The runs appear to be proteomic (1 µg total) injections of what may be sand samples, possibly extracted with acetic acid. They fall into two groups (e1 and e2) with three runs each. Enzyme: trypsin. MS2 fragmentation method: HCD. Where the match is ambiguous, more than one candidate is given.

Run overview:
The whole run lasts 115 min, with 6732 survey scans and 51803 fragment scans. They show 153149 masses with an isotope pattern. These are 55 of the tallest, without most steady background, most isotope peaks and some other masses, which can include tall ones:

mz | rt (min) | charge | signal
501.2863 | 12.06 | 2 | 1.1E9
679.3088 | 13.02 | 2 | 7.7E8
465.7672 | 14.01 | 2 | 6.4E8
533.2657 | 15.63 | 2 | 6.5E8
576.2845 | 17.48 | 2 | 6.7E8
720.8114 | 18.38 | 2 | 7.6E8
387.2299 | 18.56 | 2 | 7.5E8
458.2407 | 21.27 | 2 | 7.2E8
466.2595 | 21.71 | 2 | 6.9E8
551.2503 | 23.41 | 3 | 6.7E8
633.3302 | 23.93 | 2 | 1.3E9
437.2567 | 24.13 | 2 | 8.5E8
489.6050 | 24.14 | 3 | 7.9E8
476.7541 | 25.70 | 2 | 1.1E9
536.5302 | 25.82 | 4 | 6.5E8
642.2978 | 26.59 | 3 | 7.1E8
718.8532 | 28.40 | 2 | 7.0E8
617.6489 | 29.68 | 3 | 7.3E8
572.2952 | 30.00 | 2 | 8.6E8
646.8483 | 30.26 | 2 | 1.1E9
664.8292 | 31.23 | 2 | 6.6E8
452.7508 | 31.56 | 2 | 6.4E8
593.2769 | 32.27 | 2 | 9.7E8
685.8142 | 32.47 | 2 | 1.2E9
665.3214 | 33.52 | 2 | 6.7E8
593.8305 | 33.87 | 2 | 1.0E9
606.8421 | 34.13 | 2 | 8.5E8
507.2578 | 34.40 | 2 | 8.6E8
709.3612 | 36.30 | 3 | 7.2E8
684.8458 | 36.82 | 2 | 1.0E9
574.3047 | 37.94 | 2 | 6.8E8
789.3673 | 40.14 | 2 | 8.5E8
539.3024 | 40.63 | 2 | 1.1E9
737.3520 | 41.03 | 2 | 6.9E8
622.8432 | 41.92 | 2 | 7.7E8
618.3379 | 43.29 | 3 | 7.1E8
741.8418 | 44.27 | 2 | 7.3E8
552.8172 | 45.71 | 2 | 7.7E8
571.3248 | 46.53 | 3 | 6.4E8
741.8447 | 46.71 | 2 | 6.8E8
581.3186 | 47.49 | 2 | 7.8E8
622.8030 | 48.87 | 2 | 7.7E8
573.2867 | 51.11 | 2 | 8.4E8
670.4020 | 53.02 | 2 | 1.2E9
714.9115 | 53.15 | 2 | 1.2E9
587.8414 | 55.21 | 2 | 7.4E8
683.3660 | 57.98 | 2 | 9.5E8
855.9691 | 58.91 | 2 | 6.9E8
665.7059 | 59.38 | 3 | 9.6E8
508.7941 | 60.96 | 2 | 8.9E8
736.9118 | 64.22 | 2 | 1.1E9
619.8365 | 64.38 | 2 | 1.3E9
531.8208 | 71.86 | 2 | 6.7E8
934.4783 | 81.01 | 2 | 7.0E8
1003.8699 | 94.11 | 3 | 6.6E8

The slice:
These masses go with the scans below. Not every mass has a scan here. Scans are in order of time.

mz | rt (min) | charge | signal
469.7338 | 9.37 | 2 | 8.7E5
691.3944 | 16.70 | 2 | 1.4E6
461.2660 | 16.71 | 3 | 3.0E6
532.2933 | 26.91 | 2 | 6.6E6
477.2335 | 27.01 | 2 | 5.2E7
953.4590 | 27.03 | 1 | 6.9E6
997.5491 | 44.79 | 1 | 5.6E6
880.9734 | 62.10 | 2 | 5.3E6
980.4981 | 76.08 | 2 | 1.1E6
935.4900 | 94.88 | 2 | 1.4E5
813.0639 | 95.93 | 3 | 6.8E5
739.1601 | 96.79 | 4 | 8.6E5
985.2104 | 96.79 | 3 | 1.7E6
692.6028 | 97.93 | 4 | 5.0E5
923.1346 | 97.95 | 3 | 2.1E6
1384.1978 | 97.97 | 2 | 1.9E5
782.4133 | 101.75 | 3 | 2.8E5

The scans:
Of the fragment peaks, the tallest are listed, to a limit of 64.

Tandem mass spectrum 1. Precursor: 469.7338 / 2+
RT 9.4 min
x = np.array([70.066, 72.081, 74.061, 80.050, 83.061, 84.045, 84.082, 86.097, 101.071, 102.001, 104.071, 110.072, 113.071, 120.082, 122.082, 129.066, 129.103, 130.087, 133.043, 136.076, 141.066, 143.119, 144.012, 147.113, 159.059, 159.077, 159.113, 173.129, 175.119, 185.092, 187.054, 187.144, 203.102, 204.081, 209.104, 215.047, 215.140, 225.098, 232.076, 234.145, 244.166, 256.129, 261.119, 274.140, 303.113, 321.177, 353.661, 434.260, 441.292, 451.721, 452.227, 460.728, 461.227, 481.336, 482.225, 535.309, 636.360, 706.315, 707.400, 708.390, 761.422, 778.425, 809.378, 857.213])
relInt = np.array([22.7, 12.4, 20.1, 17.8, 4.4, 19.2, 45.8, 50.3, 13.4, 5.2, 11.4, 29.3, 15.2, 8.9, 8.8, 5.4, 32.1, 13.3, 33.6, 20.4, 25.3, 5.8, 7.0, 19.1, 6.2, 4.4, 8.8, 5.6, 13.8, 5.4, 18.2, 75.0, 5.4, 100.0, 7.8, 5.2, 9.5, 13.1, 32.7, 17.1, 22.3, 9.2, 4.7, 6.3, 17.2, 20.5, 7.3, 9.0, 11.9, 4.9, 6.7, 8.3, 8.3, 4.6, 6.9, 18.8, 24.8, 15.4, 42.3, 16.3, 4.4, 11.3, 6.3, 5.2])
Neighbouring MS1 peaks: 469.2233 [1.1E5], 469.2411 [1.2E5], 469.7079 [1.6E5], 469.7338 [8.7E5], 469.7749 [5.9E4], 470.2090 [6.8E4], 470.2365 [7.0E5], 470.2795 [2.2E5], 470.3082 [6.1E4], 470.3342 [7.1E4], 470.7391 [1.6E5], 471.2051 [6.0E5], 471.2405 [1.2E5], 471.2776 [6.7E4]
Possible identities: {"C(cam)AATTLSSK": 0.99}
Ions assigned: 147.11: y1, 234.15: y2, 321.18: y3, 434.26: y4, 535.31: y5, 636.36: y6, 707.40: y7, 778.43: y8, 232.08: b2, 303.11: b3, 129.10: y1-H2O, 130.09: y1-NH3, 133.04: a1, 204.08: a2, 460.73: precursor-H2O++, 461.23: precursor-NH3++, 256.13: int ATT-H2O, 274.14: int ATT, 74.06: imm T, 84.08: imm K-NH3, 86.10: imm L/I

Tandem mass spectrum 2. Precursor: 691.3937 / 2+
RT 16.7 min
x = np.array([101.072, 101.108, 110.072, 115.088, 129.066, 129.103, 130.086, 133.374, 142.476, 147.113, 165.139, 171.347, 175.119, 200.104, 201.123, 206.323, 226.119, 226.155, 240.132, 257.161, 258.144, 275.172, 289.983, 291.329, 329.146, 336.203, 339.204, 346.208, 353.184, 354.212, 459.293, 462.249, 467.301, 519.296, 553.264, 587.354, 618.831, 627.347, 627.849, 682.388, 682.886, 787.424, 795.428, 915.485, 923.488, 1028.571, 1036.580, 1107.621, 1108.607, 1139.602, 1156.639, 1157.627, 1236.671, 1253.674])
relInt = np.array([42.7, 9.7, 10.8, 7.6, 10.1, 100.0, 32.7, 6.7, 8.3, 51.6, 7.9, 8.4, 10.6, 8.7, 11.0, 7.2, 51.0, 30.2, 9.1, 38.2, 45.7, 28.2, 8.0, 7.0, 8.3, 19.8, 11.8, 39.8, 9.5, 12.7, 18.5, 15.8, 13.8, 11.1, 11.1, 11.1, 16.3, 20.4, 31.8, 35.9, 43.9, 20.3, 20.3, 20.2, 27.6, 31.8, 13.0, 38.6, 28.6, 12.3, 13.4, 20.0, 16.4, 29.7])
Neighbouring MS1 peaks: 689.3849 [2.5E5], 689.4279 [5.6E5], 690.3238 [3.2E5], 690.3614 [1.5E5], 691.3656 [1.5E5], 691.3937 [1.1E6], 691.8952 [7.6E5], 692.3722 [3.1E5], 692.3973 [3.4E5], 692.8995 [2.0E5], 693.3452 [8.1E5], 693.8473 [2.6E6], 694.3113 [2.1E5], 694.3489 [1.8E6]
Possible identities: {"KPQIQAEQLAQK": 0.99}
Ions assigned: 147.11: y1, 275.17: y2, 346.21: y3, 459.29: y4, 587.35: y5, 787.42: y7, 915.49: y8, 1028.57: y9, 1156.64: y10, 1253.67: y11, 627.35: y11++, 226.16: b2, 354.21: b3, 467.30: b4, 795.43: b7, 923.49: b8, 462.25: b8++, 1036.58: b9, 1107.62: b10, 129.10: y1-H2O, 130.09: y1-NH3, 257.16: y2-H2O, 258.14: y2-NH3, 1139.60: y10-NH3, 1236.67: y11-NH3, 618.83: y11-NH3++, 336.20: b3-H2O, 101.11: a1, 682.39: precursor-H2O++, 682.89: precursor-NH3++, 200.10: int QA, 226.12: int PQ, 329.15: int QAE, 339.20: int PQI, 101.07: imm Q

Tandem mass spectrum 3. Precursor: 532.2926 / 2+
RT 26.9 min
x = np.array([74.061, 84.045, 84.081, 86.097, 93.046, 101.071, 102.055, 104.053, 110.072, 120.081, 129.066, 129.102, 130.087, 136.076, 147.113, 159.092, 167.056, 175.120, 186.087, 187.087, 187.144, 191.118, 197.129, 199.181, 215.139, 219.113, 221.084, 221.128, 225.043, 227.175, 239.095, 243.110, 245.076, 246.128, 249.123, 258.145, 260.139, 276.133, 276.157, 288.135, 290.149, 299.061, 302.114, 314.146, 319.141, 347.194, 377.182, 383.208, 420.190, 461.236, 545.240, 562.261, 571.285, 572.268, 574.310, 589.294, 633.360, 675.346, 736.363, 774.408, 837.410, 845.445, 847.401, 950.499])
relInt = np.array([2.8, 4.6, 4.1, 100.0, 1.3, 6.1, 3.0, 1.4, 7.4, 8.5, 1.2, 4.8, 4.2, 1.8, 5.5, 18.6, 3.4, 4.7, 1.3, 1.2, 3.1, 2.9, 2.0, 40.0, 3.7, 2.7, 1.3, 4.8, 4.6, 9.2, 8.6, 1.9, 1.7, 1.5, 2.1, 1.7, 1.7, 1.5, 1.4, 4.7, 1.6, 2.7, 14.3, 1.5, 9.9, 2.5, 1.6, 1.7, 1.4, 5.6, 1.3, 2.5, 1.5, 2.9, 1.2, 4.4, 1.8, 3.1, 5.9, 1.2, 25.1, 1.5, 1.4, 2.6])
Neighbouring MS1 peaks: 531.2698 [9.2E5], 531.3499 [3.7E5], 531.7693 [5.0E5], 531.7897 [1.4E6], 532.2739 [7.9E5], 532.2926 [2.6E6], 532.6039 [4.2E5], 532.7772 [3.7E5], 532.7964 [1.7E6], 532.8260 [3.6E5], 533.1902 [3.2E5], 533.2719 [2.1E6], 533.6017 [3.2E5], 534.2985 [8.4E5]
Possible identities: {"IITFQNAEK": 0.99}
Ions assigned: 147.11: y1, 276.16: y2, 347.19: y3, 461.24: y4, 589.29: y5, 736.36: y6, 837.41: y7, 950.50: y8, 227.18: b2, 129.10: y1-H2O, 130.09: y1-NH3, 258.15: y2-H2O, 571.29: y5-H2O, 572.27: y5-NH3, 199.18: a2, 186.09: int NA, 187.14: int IT-CO, 197.13: int IT-H2O, 215.14: int IT, 221.13: int TF-CO, 243.11: int QN, 249.12: int TF, 276.13: int FQ, 314.15: int QNA, 377.18: int TFQ, 74.06: imm T, 84.05: imm E-H2O, 84.08: imm K-NH3, 86.10: imm L/I, 101.07: imm Q, 102.06: imm E, 120.08: imm F

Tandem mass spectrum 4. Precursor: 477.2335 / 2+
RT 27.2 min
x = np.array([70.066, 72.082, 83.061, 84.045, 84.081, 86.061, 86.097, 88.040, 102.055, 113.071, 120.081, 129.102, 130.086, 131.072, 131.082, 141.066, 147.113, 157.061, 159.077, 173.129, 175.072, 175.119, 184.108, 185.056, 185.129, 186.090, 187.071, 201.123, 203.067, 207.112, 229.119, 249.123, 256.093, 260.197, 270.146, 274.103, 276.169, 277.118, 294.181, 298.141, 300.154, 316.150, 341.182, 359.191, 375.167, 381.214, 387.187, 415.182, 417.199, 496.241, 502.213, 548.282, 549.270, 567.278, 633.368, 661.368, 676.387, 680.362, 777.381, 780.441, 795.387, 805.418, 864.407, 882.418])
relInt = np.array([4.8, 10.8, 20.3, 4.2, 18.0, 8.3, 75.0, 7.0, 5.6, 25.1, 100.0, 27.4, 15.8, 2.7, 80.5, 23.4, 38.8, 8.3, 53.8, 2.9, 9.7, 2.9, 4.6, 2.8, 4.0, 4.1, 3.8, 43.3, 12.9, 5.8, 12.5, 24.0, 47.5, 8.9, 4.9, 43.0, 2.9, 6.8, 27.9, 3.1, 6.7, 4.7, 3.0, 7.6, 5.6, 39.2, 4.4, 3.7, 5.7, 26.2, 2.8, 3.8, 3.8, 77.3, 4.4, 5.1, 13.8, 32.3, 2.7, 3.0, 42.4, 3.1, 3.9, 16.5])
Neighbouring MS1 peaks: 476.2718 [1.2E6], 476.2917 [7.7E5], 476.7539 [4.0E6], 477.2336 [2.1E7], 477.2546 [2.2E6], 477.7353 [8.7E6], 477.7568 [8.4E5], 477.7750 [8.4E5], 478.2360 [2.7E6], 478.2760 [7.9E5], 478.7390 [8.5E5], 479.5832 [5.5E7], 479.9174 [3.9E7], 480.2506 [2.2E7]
Possible identities: {"ASDIADSFK": 0.99}
Ions assigned: 147.11: y1, 294.18: y2, 381.21: y3, 496.24: y4, 567.28: y5, 680.36: y6, 795.39: y7, 882.42: y8, 159.08: b2, 274.10: b3, 387.19: b4, 129.10: y1-H2O, 130.09: y1-NH3, 276.17: y2-H2O, 549.27: y5-H2O, 777.38: y7-H2O, 864.41: y8-H2O, 141.07: b2-H2O, 256.09: b3-H2O, 131.08: a2, 359.19: a4, 175.07: int SD-CO, 185.06: int SD-H2O, 185.13: int IA, 187.07: int AD, 201.12: int DI-CO, 203.07: int SD, 229.12: int DI, 298.14: int SDI-H2O, 300.15: int DIA, 316.15: int SDI, 415.18: int DIAD, 84.08: imm K-NH3, 86.10: imm L/I, 88.04: imm D, 120.08: imm F

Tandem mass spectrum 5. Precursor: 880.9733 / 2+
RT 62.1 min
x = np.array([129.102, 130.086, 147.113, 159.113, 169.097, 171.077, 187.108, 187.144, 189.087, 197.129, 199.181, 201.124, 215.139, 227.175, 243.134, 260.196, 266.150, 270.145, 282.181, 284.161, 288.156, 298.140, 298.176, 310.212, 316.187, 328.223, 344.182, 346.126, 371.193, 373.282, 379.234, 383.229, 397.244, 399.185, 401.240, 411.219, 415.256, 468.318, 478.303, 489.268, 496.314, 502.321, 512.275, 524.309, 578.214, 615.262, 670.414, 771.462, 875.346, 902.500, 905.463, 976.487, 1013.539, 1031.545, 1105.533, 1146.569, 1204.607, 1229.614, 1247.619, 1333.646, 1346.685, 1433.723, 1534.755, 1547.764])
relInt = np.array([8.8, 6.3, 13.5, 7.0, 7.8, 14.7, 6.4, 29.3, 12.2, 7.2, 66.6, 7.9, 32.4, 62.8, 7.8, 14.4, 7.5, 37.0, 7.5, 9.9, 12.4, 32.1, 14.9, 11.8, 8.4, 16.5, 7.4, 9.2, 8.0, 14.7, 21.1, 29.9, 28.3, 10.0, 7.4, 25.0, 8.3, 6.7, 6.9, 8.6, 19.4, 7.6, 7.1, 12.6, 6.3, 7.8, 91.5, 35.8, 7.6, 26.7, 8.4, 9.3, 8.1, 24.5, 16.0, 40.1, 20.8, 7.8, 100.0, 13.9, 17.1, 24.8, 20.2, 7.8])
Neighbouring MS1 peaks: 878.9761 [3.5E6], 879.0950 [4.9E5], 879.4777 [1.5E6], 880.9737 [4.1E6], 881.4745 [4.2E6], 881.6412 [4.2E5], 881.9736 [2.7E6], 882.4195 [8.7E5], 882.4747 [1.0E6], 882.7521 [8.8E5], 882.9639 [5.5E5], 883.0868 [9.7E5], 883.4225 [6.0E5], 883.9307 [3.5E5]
Possible identities: {"LLTSVTDEMTPAEILK": 0.99}
Ions assigned: 147.11: y1, 260.20: y2, 373.28: y3, 502.32: y4, 670.41: y6, 771.46: y7, 902.50: y8, 1031.55: y9, 1146.57: y10, 1247.62: y11, 1346.69: y12, 1433.72: y13, 1534.76: y14, 227.18: b2, 328.22: b3, 415.26: b4, 129.10: y1-H2O, 130.09: y1-NH3, 1013.54: y9-H2O, 1229.61: y11-H2O, 310.21: b3-H2O, 397.24: b4-H2O, 496.31: b5-H2O, 199.18: a2, 159.11: int SV-CO, 169.10: int PA, 171.08: int TS-H2O, 187.11: int SV, 189.09: int TS, 201.12: int VT, 243.13: int EI, 270.15: int TPA, 288.16: int TSV, 298.14: int PAE, 346.13: int TDE, 399.19: int TPAE, 401.24: int LTSV, 524.31: int PAEIL
Probable second peptide in the scan: TITLEVEASDTIENVK [z=2] - 215.14: b2, 316.19: b3, 489.27: y4, 905.46: y8, 1105.53: y10, 1204.61: y11, 1333.65: y12

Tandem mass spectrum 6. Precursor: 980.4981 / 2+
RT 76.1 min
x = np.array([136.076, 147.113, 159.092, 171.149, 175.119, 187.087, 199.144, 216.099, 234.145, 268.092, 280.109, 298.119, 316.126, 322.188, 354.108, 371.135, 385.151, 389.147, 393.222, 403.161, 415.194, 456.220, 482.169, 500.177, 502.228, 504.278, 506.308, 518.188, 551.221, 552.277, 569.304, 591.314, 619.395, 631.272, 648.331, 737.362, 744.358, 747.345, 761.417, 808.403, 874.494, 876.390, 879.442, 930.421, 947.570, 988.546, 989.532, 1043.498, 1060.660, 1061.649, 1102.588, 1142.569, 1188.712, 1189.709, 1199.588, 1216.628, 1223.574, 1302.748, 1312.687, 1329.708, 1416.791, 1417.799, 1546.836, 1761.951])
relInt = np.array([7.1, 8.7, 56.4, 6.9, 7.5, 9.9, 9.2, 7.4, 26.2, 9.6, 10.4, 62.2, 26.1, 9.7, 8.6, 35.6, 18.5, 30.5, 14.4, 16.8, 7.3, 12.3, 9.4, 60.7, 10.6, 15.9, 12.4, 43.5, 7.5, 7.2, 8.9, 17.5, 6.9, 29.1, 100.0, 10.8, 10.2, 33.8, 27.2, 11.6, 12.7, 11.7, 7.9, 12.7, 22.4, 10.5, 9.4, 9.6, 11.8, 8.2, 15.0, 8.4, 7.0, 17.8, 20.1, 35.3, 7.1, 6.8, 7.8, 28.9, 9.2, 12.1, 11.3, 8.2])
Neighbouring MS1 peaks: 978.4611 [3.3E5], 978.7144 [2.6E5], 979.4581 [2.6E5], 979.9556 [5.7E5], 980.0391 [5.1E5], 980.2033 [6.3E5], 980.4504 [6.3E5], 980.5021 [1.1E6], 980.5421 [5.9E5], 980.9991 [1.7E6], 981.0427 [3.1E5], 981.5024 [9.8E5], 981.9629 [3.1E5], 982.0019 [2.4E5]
Possible identities: {"(ac)-SWSDIINNNLIGSGNVSK": 0.99}
Ions assigned: 147.11: y1, 234.15: y2, 504.28: y5, 591.31: y6, 648.33: y7, 761.42: y8, 874.49: y9, 988.55: y10, 1102.59: y11, 1216.63: y12, 1329.71: y13, 316.13: b2, 403.16: b3, 518.19: b4, 631.27: b5, 744.36: b6, 1312.69: y13-NH3, 298.12: b2-H2O, 385.15: b3-H2O, 500.18: b4-H2O, 371.14: int WSD-H2O, 389.15: int WSD, 456.22: int INNN, 502.23: int WSDI, 159.09: imm W

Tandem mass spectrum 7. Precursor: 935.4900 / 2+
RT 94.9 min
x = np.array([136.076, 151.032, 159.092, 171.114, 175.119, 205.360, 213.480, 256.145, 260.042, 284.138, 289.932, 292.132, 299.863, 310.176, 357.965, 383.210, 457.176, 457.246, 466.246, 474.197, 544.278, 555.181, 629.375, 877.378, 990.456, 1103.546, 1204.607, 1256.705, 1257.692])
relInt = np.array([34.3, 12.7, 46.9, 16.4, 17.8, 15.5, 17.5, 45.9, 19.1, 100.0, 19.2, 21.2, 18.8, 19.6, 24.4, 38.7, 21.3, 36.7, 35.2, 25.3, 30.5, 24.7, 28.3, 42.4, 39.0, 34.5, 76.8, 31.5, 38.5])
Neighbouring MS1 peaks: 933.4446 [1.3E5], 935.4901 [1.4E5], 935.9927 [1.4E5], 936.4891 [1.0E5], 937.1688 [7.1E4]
Possible identities: {"LGIPWVTILSMDSFYK": 0.90}
Ions assigned: 310.18: y2, 457.25: y3, 544.28: y4, 877.38: y7, 990.46: y8, 1103.55: y9, 171.11: b2, 256.15: int PW-CO, 284.14: int PW, 383.21: int PWV, 136.08: imm Y, 159.09: imm W

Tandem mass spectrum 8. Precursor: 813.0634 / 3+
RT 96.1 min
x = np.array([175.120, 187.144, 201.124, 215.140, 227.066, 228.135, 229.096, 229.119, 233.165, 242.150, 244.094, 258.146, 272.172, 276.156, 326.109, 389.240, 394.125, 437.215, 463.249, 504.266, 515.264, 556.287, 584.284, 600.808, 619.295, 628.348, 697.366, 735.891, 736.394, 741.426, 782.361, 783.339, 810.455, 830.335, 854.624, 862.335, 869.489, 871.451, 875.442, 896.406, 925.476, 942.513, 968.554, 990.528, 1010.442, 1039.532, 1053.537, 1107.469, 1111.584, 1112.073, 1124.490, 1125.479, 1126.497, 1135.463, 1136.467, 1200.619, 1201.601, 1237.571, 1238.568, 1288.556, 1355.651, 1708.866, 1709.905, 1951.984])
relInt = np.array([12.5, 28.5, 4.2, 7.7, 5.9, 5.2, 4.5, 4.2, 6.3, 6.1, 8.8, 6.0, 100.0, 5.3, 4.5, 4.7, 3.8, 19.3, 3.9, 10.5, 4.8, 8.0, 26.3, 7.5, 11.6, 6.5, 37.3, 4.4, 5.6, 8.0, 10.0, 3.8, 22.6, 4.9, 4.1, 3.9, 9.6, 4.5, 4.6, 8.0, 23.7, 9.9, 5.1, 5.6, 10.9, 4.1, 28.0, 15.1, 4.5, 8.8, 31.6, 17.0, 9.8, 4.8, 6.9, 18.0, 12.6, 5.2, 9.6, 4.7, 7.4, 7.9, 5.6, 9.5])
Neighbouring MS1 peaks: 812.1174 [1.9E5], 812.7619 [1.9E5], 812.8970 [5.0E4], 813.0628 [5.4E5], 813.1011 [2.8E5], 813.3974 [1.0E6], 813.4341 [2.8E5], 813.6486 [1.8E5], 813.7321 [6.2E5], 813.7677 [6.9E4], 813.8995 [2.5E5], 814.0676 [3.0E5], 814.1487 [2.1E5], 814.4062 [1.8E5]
Possible identities: {"DAIHFLIDQFINNNYDDLEK": 0.99}
Ions assigned: 276.16: y2, 389.24: y3, 504.27: y4, 619.30: y5, 782.36: y6, 896.41: y7, 1010.44: y8, 1124.49: y9, 1237.57: y10, 437.22: b4, 584.28: b5, 697.37: b6, 810.46: b7, 925.48: b8, 463.25: b8++, 1053.54: b9, 1200.62: b10, 600.81: b10++, 258.15: y2-H2O, 1107.47: y9-NH3, 556.29: a5, 201.12: int ID-CO, 228.14: int IN, 229.10: int NN, 229.12: int ID, 244.09: int DQ, 394.13: int YDD

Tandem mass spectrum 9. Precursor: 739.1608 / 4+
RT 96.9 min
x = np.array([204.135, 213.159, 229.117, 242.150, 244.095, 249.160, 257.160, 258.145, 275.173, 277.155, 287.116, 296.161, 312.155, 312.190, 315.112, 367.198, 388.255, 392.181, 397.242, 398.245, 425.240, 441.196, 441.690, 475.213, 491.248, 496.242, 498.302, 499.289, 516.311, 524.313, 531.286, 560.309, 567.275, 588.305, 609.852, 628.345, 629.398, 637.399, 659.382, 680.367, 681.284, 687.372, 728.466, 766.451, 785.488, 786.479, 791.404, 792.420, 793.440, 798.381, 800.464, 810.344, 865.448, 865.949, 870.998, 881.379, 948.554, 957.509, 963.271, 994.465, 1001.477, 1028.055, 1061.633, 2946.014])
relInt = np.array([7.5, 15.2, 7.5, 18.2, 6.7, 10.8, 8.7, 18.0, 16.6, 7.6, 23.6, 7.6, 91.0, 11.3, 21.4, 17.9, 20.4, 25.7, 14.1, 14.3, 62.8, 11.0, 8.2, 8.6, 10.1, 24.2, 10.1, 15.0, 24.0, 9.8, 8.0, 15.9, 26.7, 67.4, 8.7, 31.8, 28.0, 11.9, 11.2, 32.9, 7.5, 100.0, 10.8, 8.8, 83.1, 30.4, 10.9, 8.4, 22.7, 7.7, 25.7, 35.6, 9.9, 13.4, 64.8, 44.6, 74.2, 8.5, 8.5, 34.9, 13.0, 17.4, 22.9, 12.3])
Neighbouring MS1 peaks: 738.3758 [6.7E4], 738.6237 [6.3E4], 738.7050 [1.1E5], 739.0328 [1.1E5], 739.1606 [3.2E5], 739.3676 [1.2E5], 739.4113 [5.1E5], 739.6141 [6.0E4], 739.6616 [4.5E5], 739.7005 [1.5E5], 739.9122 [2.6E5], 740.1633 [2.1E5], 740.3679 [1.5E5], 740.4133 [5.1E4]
Possible identities: {"VIPVDIYVPGC(cam)PPTAEALLYGVLQLQK": 0.99}
Ions assigned: 275.17: y2, 388.26: y3, 516.31: y4, 629.40: y5, 728.47: y6, 785.49: y7, 948.55: y8, 1061.63: y9, 871.00: y16++, 1028.06: y19++, 213.16: b2, 524.31: b5, 637.40: b6, 800.46: b7, 257.16: y2-H2O, 258.15: y2-NH3, 498.30: y4-H2O, 499.29: y4-NH3, 296.16: int PPT, 312.16: int PVD, 315.11: int PGC(cam), 367.20: int PPTA, 392.18: int DIY, 425.24: int IPVD, 491.25: int VDIY, 496.24: int PPTAE, 567.28: int PPTAEA, 588.31: int PVDIY, 687.37: int PVDIYV

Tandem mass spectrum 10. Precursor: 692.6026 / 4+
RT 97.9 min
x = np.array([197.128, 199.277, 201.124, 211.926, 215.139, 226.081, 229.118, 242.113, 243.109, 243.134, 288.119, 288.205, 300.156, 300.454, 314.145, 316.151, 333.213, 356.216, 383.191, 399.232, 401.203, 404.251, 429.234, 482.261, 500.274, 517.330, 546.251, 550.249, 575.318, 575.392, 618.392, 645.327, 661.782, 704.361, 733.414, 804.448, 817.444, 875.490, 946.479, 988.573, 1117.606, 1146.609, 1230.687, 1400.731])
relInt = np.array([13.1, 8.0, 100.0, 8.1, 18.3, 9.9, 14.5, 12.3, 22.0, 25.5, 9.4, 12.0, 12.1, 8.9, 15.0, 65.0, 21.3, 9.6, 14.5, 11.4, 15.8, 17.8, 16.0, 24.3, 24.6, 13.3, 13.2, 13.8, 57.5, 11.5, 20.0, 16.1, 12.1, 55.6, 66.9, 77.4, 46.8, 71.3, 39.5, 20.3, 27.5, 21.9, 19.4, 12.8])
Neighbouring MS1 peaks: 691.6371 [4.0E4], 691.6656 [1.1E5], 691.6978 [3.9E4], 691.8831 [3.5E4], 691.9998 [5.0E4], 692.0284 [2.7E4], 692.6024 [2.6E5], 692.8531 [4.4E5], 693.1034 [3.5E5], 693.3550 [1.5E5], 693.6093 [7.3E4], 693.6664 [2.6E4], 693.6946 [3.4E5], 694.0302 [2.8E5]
Possible identities: {"TVDIAYGGENGFNQAIELAADTLASVK": 0.99}
Ions assigned: 333.21: y3, 404.25: y4, 517.33: y5, 618.39: y6, 733.41: y7, 804.45: y8, 875.49: y9, 988.57: y10, 1117.61: y11, 1230.69: y12, 201.12: b2, 316.15: b3, 429.23: b4, 500.27: b5, 482.26: b5-H2O, 645.33: b6-H2O, 197.13: int TL-H2O, 215.14: int TL, 229.12: int DI, 243.11: int NQ, 243.13: int IE, 288.12: int ADT, 300.16: int DIA, 314.15: int NQA, 401.20: int ADTL

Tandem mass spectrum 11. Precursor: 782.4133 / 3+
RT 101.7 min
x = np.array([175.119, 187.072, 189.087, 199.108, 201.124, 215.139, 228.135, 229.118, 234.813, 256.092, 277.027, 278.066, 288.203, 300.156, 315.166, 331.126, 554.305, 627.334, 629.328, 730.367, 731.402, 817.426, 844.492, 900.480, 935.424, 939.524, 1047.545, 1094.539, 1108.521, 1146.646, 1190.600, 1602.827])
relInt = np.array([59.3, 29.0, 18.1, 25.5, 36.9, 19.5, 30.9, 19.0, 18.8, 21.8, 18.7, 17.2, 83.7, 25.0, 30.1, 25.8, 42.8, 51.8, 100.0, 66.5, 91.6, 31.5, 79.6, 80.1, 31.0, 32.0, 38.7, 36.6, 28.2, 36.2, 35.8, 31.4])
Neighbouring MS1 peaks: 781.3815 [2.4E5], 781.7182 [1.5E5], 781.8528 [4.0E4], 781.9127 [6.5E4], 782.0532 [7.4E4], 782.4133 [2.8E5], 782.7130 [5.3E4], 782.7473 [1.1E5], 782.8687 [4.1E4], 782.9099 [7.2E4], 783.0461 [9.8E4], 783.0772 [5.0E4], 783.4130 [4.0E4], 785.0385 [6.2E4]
Possible identities: {"EGILDVIPESMLFGLTPEDLR via the M+1 peak": 0.90}
Ions assigned: 175.12: y1, 288.20: y2, 629.33: y5, 315.17: y5++, 730.37: y6, 900.48: y8, 1047.55: y9, 187.07: b2, 300.16: b3, 627.33: b6, 199.11: int TP, 201.12: int LD-CO, 215.14: int LT, 229.12: int LD

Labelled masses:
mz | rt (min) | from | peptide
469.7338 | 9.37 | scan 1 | C(cam)AATTLSSK
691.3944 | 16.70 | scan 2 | KPQIQAEQLAQK
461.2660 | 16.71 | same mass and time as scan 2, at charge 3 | KPQIQAEQLAQK
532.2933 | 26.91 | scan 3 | IITFQNAEK
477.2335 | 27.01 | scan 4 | ASDIADSFK
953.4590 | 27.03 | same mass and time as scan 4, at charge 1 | ASDIADSFK
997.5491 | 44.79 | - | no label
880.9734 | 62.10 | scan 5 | LLTSVTDEMTPAEILK
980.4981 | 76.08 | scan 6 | (ac)-SWSDIINNNLIGSGNVSK
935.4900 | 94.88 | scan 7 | LGIPWVTILSMDSFYK
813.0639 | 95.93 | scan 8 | DAIHFLIDQFINNNYDDLEK
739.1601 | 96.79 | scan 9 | VIPVDIYVPGC(cam)PPTAEALLYGVLQLQK
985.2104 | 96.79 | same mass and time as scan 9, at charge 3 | VIPVDIYVPGC(cam)PPTAEALLYGVLQLQK
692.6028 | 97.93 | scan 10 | TVDIAYGGENGFNQAIELAADTLASVK
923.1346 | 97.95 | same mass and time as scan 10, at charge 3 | TVDIAYGGENGFNQAIELAADTLASVK
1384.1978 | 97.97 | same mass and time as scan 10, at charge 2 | TVDIAYGGENGFNQAIELAADTLASVK
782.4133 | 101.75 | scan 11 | EGILDVIPESMLFGLTPEDLR via the M+1 peak